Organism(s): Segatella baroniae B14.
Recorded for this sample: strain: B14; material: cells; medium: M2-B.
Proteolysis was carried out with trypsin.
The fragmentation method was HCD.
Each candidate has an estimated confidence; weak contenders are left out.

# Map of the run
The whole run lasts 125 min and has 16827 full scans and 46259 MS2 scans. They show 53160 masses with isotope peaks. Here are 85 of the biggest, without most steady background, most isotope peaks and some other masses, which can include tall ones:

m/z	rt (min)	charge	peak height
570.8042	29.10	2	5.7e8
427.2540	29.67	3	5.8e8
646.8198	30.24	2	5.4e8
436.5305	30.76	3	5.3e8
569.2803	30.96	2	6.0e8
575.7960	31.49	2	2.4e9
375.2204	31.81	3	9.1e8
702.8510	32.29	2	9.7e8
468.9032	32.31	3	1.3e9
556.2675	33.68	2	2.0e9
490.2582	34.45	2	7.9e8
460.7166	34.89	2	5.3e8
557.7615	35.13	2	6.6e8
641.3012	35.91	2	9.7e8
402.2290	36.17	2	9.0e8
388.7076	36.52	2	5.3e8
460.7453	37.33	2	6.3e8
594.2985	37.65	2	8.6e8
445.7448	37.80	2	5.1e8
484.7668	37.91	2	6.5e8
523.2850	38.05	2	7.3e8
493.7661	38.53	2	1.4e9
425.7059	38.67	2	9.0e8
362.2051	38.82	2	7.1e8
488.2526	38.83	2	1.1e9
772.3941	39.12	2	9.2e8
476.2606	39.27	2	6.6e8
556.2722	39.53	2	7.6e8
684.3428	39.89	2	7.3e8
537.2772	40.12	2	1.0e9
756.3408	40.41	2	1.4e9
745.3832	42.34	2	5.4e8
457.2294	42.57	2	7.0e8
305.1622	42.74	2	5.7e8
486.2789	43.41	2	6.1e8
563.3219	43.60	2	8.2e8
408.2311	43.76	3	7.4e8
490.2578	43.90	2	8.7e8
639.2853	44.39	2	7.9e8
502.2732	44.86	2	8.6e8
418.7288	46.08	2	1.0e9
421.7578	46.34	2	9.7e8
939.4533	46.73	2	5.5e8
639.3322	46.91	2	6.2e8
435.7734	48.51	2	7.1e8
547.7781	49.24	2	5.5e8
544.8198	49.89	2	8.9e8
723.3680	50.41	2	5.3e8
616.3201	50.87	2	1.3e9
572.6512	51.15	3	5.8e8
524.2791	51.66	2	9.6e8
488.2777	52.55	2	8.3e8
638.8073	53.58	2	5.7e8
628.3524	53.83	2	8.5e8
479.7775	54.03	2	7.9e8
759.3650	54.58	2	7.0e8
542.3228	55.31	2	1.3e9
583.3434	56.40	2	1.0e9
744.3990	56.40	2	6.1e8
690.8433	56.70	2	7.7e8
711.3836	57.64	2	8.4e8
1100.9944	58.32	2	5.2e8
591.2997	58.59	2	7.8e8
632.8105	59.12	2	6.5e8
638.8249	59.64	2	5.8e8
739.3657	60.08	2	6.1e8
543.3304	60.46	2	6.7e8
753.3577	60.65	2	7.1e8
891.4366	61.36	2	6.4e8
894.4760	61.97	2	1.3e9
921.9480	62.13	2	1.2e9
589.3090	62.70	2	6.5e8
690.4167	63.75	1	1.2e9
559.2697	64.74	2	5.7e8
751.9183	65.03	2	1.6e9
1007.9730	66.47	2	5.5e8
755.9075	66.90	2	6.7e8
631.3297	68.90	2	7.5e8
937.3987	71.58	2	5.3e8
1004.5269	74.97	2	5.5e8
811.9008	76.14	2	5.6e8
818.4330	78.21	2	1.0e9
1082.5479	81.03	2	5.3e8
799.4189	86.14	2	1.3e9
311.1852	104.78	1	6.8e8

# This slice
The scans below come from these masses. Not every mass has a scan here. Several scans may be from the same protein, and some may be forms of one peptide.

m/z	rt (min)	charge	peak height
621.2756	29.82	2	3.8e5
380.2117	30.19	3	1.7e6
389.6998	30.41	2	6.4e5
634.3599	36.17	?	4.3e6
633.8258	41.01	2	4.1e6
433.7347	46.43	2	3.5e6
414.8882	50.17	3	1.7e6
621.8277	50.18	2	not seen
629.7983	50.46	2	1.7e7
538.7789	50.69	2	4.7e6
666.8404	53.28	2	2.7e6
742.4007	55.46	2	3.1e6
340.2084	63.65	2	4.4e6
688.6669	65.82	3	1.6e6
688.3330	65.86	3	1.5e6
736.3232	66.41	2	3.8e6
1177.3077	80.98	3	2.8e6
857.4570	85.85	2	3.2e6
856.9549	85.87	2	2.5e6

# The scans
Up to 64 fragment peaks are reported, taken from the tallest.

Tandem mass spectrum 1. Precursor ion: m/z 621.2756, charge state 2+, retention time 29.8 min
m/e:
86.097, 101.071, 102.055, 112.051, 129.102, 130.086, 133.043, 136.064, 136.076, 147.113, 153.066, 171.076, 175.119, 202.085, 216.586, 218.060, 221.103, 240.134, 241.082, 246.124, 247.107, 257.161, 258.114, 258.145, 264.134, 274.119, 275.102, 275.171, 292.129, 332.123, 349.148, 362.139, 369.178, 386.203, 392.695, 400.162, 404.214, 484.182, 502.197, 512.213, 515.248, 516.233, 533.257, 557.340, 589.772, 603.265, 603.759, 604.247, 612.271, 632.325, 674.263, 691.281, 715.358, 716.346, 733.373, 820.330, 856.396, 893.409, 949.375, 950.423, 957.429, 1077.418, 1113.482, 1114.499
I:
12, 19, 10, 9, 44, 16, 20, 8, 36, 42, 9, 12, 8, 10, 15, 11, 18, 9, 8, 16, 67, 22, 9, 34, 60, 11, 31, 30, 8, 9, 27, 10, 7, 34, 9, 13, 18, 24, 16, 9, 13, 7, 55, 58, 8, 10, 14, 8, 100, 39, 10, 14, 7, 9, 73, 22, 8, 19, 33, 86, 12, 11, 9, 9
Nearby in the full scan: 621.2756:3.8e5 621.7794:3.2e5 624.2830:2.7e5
Annotation: {"y1": 147.11, "y2": 275.17, "y3": 404.21, "y4": 533.26, "y5": 632.33, "y6": 733.37, "y7": 893.41, "y8": 950.42, "y9": 1113.48, "b2": 292.13, "b3": 349.15, "y1-H2O": 129.10, "y1-NH3": 130.09, "y2-H2O": 257.16, "y2-NH3": 258.15, "y3-H2O": 386.20, "y4-H2O": 515.25, "y4-NH3": 516.23, "y6-H2O": 715.36, "y6-NH3": 716.35, "b2-H2O": 274.12, "b2-NH3": 275.10, "b3-NH3": 332.12, "b6-H2O": 691.28, "b7-H2O": 820.33, "b8-H2O": 949.38, "a1": 101.07, "a2": 264.13, "parent-H2O++": 612.27, "int(GC(cam))": 218.06, "imm(E)": 102.06, "imm(C(cam))": 133.04, "imm(Y)": 136.08}
Candidates:
  QYGC(cam)TVEEQK - 99%
Source protein: Glutamine cyclotransferase-related protein (PBR_0553, D8DZT8, Segatella baroniae)

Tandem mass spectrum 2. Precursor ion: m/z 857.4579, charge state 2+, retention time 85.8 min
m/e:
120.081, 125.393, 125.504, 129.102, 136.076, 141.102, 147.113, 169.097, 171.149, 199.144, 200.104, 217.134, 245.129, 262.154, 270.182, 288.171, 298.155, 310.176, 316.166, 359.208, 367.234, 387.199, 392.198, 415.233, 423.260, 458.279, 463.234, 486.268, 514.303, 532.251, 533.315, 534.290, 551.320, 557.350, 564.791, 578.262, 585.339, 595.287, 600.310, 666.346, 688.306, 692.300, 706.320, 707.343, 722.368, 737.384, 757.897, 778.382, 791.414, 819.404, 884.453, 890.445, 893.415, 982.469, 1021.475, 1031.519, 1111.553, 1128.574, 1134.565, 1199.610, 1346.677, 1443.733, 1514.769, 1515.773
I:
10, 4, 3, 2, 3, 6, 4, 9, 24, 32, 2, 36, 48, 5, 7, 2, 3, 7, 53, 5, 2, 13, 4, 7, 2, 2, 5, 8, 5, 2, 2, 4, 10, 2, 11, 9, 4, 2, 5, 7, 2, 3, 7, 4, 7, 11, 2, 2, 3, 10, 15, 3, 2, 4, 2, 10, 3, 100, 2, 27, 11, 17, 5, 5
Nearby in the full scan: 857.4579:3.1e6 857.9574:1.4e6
Annotation: {"y1": 147.11, "y2": 310.18, "y3": 423.26, "y4": 551.32, "y5": 666.35, "y6": 737.38, "y7": 884.45, "y8": 1031.52, "y9": 1128.57, "y9++": 564.79, "y10": 1199.61, "y10++": 600.31, "y11": 1346.68, "y12": 1443.73, "y12++": 722.37, "y13": 1514.77, "b2": 199.14, "b3": 270.18, "b4": 367.23, "b5": 514.30, "b6": 585.34, "y1-H2O": 129.10, "y4-NH3": 534.29, "y9-NH3": 1111.55, "a2": 171.15, "int(AP-CO)": 141.10, "int(AP)": 169.10, "int(PF-CO)": 217.13, "int(PF)": 245.13, "int(APF)": 316.17, "int(PFF)": 392.20, "int(VAPF)": 415.23, "int(FAPF)": 463.23, "int(PFFAD)": 578.26, "int(PFFADQ)": 706.32, "imm(F)": 120.08, "imm(Y)": 136.08, "y13 iso1": 1515.77}
Candidates:
  VVAPFAPFFADQLYK via the M+1 peak - 99%
Source protein: Isoleucine--tRNA ligase (ileS, D8DWL1, Segatella baroniae)

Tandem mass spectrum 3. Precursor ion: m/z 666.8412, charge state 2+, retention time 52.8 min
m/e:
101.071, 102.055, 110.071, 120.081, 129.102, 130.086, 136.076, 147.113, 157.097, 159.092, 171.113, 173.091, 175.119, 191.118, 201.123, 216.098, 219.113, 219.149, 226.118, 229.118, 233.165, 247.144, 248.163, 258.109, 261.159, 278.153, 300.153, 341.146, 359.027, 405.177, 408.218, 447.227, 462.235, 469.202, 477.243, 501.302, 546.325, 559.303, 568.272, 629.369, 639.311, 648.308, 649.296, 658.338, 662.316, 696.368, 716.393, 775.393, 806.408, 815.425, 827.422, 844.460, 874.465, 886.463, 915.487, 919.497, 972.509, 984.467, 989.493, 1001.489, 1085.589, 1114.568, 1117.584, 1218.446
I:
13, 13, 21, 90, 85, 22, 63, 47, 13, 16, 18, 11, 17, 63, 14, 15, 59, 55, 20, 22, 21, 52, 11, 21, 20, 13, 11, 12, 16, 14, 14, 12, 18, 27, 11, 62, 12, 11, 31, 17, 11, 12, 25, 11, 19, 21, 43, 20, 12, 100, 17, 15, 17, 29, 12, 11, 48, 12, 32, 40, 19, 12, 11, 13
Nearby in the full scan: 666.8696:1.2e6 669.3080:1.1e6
Annotation: {"y1": 147.11, "y3": 462.24, "y5": 662.32, "y6": 775.39, "y7": 874.47, "y8": 989.49, "y9": 1117.58, "y9++": 559.30, "b2": 216.10, "y1-H2O": 129.10, "y1-NH3": 130.09, "imm(E)": 102.06, "imm(W)": 159.09}
Candidates:
  TNKDVLAEWEK - 90%
Source protein: Isoleucine--tRNA ligase (ileS, D8DWL1, Segatella baroniae)
Apparently also in the isolation window: VFLGAQSGAPGSIK (2+, m/z 666.37): b2 247.14, y5 501.30, y8 716.39, y10 915.49, y11 972.51, y12 1085.59

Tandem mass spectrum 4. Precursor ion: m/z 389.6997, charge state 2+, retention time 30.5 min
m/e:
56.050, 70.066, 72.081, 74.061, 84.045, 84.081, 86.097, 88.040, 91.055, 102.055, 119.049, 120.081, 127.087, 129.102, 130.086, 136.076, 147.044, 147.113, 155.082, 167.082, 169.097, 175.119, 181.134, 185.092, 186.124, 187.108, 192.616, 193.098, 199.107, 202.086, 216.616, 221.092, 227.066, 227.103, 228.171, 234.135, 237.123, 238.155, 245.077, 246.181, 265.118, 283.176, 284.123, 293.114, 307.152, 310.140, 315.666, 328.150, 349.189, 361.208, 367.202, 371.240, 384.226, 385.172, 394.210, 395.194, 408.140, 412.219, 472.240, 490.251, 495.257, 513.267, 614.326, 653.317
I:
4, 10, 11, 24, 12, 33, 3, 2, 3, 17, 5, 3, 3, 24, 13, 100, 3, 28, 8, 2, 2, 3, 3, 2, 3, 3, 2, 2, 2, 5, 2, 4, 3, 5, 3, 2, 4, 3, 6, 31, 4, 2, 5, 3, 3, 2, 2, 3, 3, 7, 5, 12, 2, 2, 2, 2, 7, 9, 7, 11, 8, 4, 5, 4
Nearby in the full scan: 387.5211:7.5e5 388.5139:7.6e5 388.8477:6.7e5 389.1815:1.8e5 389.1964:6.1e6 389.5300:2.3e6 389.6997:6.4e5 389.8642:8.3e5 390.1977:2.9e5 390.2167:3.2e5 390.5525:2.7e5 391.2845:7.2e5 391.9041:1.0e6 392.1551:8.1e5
Annotation: no ion series assigned
Candidates: unknown

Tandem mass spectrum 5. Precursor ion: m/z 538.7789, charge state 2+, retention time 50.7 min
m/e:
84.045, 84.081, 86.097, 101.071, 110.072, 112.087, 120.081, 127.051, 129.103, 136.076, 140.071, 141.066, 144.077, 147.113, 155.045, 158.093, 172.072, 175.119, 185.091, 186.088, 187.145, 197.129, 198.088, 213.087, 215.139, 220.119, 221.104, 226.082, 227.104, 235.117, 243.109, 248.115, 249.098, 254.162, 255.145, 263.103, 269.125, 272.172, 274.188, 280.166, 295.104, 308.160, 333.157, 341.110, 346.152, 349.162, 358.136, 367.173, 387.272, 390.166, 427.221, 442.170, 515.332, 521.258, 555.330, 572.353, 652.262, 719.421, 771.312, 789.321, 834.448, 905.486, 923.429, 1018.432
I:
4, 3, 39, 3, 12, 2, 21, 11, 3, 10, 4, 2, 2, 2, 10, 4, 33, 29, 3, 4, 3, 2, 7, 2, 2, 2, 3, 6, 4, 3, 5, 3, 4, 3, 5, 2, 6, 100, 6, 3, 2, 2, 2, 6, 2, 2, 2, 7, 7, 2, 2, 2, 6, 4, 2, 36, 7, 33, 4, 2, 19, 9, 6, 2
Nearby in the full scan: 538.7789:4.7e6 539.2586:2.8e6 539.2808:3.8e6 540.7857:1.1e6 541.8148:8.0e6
Annotation: {"y1": 175.12, "y2": 274.19, "y3": 387.27, "y4": 515.33, "y5": 572.35, "y6": 719.42, "y7": 834.45, "y8": 905.49, "b2": 172.07, "b3": 243.11, "b4": 358.14, "y1-NH3": 158.09, "y5-NH3": 555.33, "b2-NH3": 155.05, "b3-NH3": 226.08, "b4-NH3": 341.11, "a2": 144.08, "int(NA)": 186.09, "int(DF)": 263.10, "int(FGQ)": 333.16, "imm(Q-NH3)": 84.05, "imm(L/I)": 86.10, "imm(Q)": 101.07, "imm(R-NH3)": 112.09, "imm(F)": 120.08}
Candidates:
  GNADFGQIVR - 99%
Source protein: Putative lipoprotein (PBR_1749, D8DYC8, Segatella baroniae)

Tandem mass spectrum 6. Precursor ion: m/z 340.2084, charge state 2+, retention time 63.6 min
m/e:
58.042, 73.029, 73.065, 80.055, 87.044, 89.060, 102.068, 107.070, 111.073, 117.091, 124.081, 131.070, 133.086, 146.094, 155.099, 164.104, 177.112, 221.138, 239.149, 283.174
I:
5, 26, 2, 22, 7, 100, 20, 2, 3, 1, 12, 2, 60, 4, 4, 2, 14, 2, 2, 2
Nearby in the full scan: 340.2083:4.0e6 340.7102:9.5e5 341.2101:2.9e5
Annotation: no ion series assigned
Candidates: not identified

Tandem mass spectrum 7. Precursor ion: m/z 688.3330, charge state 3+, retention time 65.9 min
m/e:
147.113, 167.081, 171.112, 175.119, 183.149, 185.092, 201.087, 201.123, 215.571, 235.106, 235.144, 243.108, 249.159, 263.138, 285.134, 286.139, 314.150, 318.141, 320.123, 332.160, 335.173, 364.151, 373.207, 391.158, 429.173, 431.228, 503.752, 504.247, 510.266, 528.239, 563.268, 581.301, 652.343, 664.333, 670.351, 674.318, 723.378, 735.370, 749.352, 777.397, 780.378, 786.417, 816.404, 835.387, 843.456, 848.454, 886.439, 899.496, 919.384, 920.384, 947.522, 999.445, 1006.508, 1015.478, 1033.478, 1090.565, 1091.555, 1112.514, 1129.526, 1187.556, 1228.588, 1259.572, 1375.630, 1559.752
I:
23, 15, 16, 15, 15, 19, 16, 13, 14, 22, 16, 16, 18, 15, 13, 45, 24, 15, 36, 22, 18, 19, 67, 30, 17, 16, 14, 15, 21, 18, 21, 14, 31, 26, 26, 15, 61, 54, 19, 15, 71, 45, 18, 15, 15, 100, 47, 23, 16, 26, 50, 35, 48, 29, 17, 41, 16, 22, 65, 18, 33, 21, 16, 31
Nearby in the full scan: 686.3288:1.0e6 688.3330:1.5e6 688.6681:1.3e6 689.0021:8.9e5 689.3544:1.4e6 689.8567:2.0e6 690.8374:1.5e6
Annotation: {"y1": 147.11, "y3": 373.21, "y4": 510.27, "y5": 581.30, "y6": 652.34, "y7": 723.38, "y8": 886.44, "y9": 1015.48, "y10": 1129.53, "y11": 1228.59, "y14": 1559.75, "y14++": 780.38, "b2": 171.11, "b3": 286.14, "b5": 504.25, "b8": 835.39, "y10-NH3": 1112.51, "int(PSF-H2O)": 314.15, "int(GDF)": 320.12, "int(PSF)": 332.16, "int(EYA)": 364.15, "int(GDFA)": 391.16, "int(PSFV)": 431.23, "int(PSFVNE)": 674.32}
Candidates:
  IGDFAPSFVNEYAAAHPEK - 99%
Source protein: Isoleucine--tRNA ligase (ileS, D8DWL1, Segatella baroniae)
Apparently also in the isolation window: ADNQVLASLEGMK (2+, m/z 688.35): y3 335.17, b4 429.17, b5 528.24, y6 664.33, y7 735.37, y8 848.45, y9 947.52

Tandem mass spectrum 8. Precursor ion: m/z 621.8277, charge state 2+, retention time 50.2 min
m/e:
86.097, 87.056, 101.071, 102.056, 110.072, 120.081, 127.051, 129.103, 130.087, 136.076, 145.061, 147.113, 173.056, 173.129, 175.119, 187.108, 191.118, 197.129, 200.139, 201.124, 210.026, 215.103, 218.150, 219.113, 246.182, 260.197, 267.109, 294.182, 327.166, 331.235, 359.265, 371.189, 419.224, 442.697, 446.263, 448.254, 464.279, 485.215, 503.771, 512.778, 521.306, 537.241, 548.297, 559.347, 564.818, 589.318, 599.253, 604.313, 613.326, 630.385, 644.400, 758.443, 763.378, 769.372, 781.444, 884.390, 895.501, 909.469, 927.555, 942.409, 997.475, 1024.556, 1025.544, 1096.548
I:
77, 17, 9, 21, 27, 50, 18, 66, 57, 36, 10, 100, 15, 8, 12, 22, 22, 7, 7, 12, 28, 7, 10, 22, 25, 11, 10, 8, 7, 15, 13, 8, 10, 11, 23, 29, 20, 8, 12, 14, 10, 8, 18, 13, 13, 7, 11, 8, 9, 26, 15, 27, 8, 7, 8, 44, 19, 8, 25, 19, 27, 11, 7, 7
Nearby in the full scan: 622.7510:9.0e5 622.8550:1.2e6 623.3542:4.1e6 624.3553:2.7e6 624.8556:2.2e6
Annotation: {"y1": 147.11, "y2": 246.18, "y3": 359.27, "y6": 644.40, "y7": 758.44, "y8": 895.50, "y8++": 448.25, "y9": 1024.56, "y9++": 512.78, "y10++": 548.30, "b2": 219.11, "b4": 485.22, "b5": 599.25, "b7": 769.37, "b8": 884.39, "b8++": 442.70, "b9": 997.48, "b10": 1096.55, "y1-H2O": 129.10, "y1-NH3": 130.09, "y9-H2O++": 503.77, "a2": 191.12, "int(EH)": 267.11, "imm(L/I)": 86.10, "imm(N)": 87.06, "imm(E)": 102.06, "imm(H)": 110.07, "imm(F)": 120.08}
Candidates:
  FAEHNGLDLVK - 99%
Source protein: Isoleucine--tRNA ligase (ileS, D8DWL1, Segatella baroniae)

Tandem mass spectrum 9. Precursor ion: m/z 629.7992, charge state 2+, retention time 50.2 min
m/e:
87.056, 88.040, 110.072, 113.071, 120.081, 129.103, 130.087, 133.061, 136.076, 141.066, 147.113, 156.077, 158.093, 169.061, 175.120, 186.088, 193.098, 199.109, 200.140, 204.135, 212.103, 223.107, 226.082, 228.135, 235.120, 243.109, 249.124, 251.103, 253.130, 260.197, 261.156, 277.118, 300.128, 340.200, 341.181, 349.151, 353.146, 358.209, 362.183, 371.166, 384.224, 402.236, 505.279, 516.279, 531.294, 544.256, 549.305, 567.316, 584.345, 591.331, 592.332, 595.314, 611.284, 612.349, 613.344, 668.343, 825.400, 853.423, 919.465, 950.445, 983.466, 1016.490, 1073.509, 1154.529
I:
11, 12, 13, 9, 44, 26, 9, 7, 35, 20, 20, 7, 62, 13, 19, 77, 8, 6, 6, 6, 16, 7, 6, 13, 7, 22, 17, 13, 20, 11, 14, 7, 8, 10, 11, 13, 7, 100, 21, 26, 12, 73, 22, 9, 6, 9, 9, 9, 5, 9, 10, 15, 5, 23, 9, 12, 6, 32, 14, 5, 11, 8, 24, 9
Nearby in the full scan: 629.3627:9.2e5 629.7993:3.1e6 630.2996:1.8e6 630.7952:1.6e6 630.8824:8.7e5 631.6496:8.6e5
Annotation: {"y1": 147.11, "y2": 261.16, "y3": 358.21, "y4": 505.28, "y5": 668.34, "y7": 853.42, "y8": 1016.49, "y9": 1073.51, "b2": 186.09, "b3": 243.11, "y1-H2O": 129.10, "y1-NH3": 130.09, "y3-H2O": 340.20, "y3-NH3": 341.18, "b2-NH3": 169.06, "b3-NH3": 226.08, "a1": 87.06, "a2": 158.09, "int(PN)": 212.10, "int(YGQ)": 349.15, "imm(F)": 120.08, "imm(Y)": 136.08}
Candidates:
  NAGYGQYFPNK - 90%
Source protein: Glutamine cyclotransferase-related protein (PBR_0553, D8DZT8, Segatella baroniae)

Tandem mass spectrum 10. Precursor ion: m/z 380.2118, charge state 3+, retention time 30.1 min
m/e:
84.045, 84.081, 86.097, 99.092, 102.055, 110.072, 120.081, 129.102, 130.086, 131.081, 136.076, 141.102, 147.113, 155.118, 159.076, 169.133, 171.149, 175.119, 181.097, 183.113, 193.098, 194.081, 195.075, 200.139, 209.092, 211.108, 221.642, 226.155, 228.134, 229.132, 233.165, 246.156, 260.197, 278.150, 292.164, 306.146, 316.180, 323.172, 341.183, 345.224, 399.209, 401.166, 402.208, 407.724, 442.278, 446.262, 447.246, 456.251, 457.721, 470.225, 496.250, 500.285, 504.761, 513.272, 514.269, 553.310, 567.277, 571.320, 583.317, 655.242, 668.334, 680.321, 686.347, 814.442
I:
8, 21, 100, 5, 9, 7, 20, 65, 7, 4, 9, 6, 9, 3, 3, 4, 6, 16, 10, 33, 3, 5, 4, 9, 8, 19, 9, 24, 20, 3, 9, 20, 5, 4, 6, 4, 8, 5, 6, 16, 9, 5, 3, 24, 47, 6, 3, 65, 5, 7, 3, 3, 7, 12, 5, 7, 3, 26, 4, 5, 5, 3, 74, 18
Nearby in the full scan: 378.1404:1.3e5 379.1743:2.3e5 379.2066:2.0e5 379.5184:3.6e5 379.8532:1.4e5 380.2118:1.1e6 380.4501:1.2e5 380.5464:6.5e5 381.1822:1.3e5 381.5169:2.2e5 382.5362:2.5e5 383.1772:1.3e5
Annotation: no ion series assigned
Candidates: no reliable match

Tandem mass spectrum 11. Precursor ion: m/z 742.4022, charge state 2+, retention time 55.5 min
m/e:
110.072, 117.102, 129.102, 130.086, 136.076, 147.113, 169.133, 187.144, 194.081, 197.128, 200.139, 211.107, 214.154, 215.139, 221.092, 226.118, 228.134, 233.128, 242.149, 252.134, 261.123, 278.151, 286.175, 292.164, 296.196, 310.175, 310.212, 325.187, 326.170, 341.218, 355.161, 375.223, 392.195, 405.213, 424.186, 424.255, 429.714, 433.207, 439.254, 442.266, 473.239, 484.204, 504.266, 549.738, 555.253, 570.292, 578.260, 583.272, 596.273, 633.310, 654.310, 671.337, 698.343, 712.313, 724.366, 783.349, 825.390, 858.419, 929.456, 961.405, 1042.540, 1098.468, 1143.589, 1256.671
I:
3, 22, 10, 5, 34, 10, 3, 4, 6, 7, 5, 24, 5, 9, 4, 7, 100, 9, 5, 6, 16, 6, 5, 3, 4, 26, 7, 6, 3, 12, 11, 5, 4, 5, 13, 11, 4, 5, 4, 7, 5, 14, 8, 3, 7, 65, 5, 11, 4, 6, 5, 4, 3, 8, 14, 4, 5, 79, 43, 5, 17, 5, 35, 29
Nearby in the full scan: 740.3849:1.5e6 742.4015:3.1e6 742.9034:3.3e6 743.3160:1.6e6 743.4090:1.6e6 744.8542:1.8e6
Annotation: {"y1": 147.11, "y3": 375.22, "y4": 504.27, "y5": 633.31, "y7": 858.42, "y7++": 429.71, "y8": 929.46, "y9": 1042.54, "y10": 1143.59, "y11": 1256.67, "b2": 228.13, "b3": 341.22, "b4": 442.27, "y1-H2O": 129.10, "y1-NH3": 130.09, "b2-NH3": 211.11, "b4-H2O": 424.26, "a2": 200.14, "int(IT-CO)": 187.14, "int(IT-H2O)": 197.13, "int(QI-CO)": 214.15, "int(IT)": 215.14, "int(PQ)": 226.12, "int(QI)": 242.15, "int(TLA)": 286.18, "int(PQE)": 355.16, "int(PQEE)": 484.20, "int(PQEEV)": 583.27, "int(PQEEVE)": 712.31}
Candidates:
  VQITLAPQEEVEK - 99%
Source protein: Isoleucine--tRNA ligase (ileS, D8DWL1, Segatella baroniae)

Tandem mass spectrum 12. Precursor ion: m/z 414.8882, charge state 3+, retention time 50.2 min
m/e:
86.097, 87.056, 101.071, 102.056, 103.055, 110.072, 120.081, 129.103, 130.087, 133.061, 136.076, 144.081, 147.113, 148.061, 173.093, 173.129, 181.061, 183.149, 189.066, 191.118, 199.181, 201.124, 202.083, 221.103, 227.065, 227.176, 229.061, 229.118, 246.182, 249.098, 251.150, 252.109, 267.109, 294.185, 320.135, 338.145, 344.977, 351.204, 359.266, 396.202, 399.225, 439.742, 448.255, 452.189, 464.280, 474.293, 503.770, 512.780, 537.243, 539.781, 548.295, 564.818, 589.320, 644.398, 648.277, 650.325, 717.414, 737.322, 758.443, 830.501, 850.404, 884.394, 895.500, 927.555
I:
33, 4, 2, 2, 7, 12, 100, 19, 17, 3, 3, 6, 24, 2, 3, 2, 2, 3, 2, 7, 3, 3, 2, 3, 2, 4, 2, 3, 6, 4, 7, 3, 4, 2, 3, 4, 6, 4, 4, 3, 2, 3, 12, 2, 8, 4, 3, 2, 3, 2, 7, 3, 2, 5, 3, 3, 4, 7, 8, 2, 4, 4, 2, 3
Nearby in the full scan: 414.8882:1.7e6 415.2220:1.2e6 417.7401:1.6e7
The same neutral mass as scan 8, in a different charge state and at about the same time. Shared peaks include that scan's y2, y3, y6, y7, y8, y8++, y9++ and y10++.
Annotation: {"y1": 147.11, "y2": 246.18, "y3": 359.27, "y4": 474.29, "y6": 644.40, "y7": 758.44, "y8": 895.50, "y8++": 448.26, "y9++": 512.78, "y10++": 548.30, "b8": 884.39, "y1-H2O": 129.10, "y1-NH3": 130.09, "y8-NH3++": 439.74, "y9-H2O++": 503.77, "y10-NH3++": 539.78, "a2": 191.12, "int(LD-CO)": 201.12, "int(LD)": 229.12, "int(EH-H2O)": 249.10, "int(HN)": 252.11, "int(EH)": 267.11, "int(AEH-H2O)": 320.14, "int(AEH)": 338.15, "int(GLDL)": 399.23, "int(AEHN)": 452.19, "imm(L/I)": 86.10, "imm(N)": 87.06, "imm(E)": 102.06, "imm(H)": 110.07, "imm(F)": 120.08}
Candidates:
  FAEHNGLDLVK - 99%
Source protein: Isoleucine--tRNA ligase (ileS, D8DWL1, Segatella baroniae)

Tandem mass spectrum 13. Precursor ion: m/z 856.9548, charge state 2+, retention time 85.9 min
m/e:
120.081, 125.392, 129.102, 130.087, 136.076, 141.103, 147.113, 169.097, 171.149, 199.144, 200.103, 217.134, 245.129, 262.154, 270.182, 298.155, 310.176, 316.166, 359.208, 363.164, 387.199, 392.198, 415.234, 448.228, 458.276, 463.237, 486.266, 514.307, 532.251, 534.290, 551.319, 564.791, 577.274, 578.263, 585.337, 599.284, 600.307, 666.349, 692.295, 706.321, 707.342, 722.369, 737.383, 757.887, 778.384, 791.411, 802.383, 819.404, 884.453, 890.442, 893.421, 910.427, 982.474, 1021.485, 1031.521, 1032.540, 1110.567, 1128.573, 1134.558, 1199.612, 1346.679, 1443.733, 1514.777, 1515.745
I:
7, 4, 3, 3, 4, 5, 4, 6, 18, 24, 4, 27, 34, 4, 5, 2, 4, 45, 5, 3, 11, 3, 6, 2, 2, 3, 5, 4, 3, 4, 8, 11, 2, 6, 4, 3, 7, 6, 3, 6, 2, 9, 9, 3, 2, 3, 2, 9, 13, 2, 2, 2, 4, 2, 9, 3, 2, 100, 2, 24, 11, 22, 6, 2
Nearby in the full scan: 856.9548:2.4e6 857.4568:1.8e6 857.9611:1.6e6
Annotation: {"y1": 147.11, "y2": 310.18, "y4": 551.32, "y5": 666.35, "y6": 737.38, "y7": 884.45, "y8": 1031.52, "y9": 1128.57, "y9++": 564.79, "y10": 1199.61, "y10++": 600.31, "y11": 1346.68, "y12": 1443.73, "y12++": 722.37, "y13": 1514.78, "y13++": 757.89, "b2": 199.14, "b3": 270.18, "b5": 514.31, "b6": 585.34, "y1-H2O": 129.10, "y1-NH3": 130.09, "y4-NH3": 534.29, "y9-H2O": 1110.57, "a2": 171.15, "int(AP-CO)": 141.10, "int(AP)": 169.10, "int(PF-CO)": 217.13, "int(PF)": 245.13, "int(APF)": 316.17, "int(PFF)": 392.20, "int(VAPF)": 415.23, "int(FAPF)": 463.24, "int(PFFAD)": 578.26, "int(PFFADQ)": 706.32, "imm(F)": 120.08, "imm(Y)": 136.08}
Candidates:
  VVAPFAPFFADQLYK - 99%
Source protein: Isoleucine--tRNA ligase (ileS, D8DWL1, Segatella baroniae)

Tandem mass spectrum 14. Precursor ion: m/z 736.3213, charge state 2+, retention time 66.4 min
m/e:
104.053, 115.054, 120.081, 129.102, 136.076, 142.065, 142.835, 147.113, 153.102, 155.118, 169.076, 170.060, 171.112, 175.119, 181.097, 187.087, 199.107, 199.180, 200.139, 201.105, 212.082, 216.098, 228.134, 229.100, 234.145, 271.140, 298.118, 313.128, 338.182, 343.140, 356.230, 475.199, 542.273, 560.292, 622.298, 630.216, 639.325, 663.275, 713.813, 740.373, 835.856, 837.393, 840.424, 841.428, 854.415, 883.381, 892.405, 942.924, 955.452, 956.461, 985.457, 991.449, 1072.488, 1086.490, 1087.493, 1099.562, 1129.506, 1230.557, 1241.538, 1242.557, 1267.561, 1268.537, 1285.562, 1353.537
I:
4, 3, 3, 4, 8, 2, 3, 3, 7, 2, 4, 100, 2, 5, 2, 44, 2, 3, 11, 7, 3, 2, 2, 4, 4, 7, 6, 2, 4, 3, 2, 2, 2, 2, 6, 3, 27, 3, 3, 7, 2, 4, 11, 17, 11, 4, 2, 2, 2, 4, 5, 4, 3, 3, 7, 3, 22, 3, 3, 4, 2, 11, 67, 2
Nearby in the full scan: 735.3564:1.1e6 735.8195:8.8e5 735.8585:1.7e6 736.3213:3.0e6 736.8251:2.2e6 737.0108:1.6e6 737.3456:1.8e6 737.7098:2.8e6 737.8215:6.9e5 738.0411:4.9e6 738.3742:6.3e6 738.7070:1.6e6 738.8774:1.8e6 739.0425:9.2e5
Annotation: no ion series assigned
Candidates: no reliable match

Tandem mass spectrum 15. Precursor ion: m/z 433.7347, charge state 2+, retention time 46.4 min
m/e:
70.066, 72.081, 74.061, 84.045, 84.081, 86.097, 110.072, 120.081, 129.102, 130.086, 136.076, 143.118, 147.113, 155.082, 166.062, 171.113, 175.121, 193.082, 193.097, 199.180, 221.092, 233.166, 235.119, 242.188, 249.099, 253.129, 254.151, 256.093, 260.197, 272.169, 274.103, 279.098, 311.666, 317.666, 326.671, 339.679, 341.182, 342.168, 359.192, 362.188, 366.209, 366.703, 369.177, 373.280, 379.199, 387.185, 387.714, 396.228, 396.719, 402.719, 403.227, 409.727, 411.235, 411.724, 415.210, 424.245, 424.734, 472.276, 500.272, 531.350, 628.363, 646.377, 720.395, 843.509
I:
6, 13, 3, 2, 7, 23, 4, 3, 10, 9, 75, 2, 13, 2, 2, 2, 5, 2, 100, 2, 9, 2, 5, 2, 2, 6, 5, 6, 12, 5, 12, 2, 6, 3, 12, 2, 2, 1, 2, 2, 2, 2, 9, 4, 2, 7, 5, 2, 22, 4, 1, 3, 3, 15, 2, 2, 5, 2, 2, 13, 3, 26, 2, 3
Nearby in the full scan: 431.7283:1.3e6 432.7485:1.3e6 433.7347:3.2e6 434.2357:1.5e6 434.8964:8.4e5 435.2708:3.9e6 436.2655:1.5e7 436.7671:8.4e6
Annotation: {"y1": 147.11, "y2": 260.20, "y3": 373.28, "y5": 531.35, "y6": 646.38, "b2": 221.09, "y1-H2O": 129.10, "y1-NH3": 130.09, "y2-H2O": 242.19, "y6-H2O": 628.36, "a2": 193.10, "int(DGT-H2O)": 256.09, "int(DGT)": 274.10, "int(YD)": 279.10, "int(DGTL)": 387.19, "imm(T)": 74.06, "imm(K-NH3)": 84.08, "imm(L/I)": 86.10, "imm(Y)": 136.08}
Candidates:
  GYDGTLLK - 99%
Source protein: Glutamine cyclotransferase-related protein (PBR_0553, D8DZT8, Segatella baroniae)

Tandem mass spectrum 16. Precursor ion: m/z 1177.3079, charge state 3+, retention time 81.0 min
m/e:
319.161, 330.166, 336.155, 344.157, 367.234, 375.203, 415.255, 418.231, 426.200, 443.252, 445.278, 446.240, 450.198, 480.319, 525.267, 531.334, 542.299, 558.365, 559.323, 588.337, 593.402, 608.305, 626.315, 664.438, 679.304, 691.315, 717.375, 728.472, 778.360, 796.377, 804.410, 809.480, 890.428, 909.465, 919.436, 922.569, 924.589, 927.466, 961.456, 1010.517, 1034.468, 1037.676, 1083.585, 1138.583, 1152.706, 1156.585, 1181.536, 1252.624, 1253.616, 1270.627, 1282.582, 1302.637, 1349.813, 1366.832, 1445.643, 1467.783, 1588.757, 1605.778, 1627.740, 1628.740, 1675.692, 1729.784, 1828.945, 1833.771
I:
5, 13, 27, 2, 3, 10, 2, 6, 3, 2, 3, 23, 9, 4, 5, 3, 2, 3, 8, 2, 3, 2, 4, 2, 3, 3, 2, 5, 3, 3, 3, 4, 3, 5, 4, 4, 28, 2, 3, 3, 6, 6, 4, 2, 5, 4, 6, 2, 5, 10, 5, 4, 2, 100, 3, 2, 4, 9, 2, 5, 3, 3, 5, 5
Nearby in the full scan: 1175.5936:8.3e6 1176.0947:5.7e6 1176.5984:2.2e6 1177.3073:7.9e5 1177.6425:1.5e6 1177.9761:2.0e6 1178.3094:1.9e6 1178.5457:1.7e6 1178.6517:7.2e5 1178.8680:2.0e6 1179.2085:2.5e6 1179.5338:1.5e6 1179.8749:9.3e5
Annotation: no ion series assigned
Candidates: no confident match

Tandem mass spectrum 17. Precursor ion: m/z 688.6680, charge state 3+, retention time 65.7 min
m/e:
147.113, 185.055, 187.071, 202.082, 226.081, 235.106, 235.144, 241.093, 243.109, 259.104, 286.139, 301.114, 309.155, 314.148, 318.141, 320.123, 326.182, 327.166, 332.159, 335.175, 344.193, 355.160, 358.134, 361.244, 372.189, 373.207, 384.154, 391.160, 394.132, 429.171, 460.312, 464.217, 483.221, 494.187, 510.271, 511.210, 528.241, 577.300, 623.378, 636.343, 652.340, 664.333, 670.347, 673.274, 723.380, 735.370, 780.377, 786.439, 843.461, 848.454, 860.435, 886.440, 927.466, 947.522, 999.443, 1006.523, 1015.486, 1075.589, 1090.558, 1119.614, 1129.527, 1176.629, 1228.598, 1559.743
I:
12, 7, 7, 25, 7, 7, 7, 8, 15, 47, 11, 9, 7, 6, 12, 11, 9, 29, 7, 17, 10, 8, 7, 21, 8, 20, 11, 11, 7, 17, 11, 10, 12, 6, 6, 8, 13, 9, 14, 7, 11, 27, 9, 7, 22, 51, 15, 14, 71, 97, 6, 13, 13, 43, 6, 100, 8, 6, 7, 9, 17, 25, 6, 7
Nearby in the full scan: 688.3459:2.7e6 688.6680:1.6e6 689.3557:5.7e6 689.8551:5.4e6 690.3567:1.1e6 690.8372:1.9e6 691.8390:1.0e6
Annotation: {"y1": 147.11, "y3": 373.21, "y4": 510.27, "y6": 652.34, "y7": 723.38, "y8": 886.44, "y9": 1015.49, "y10": 1129.53, "y11": 1228.60, "y14": 1559.74, "y14++": 780.38, "b3": 286.14}
Candidates:
  IGDFAPSFVNEYAAAHPEK via the M+1 peak - 90%
Source protein: Isoleucine--tRNA ligase (ileS, D8DWL1, Segatella baroniae)

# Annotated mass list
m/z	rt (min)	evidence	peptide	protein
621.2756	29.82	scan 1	QYGC(cam)TVEEQK	Glutamine cyclotransferase-related protein (D8DZT8)
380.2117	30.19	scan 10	unknown	-
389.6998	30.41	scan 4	unknown	-
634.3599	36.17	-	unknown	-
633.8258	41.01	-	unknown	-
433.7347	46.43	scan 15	GYDGTLLK	Glutamine cyclotransferase-related protein (D8DZT8)
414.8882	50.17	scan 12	FAEHNGLDLVK	ileS
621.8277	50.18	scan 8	FAEHNGLDLVK	ileS
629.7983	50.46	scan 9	NAGYGQYFPNK	Glutamine cyclotransferase-related protein (D8DZT8)
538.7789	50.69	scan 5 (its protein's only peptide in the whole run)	GNADFGQIVR	Putative lipoprotein (D8DYC8) (rests on one peptide)
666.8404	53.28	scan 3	TNKDVLAEWEK	ileS
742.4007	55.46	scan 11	VQITLAPQEEVEK	ileS
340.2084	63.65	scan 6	unknown	-
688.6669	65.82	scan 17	IGDFAPSFVNEYAAAHPEK via the M+1 peak	ileS
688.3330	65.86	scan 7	IGDFAPSFVNEYAAAHPEK	ileS
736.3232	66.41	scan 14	unknown	-
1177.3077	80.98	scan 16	unknown	-
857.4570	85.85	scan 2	VVAPFAPFFADQLYK via the M+1 peak	ileS
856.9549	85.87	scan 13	VVAPFAPFFADQLYK	ileS

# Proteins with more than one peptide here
- Scans 1, 9 and 15: 3 peptides of Glutamine cyclotransferase-related protein (PBR_0553, D8DZT8, Segatella baroniae). These scans cover residues 88-97, 102-109 and 269-279 of its 351 residues.
- Scans 2, 3, 7, 8, 11, 12, 13 and 17: 5 peptides of Isoleucine--tRNA ligase (ileS, D8DWL1, Segatella baroniae). These scans cover residues 5-26, 351-369, 941-955 and 1168-1180 of its 1222 residues.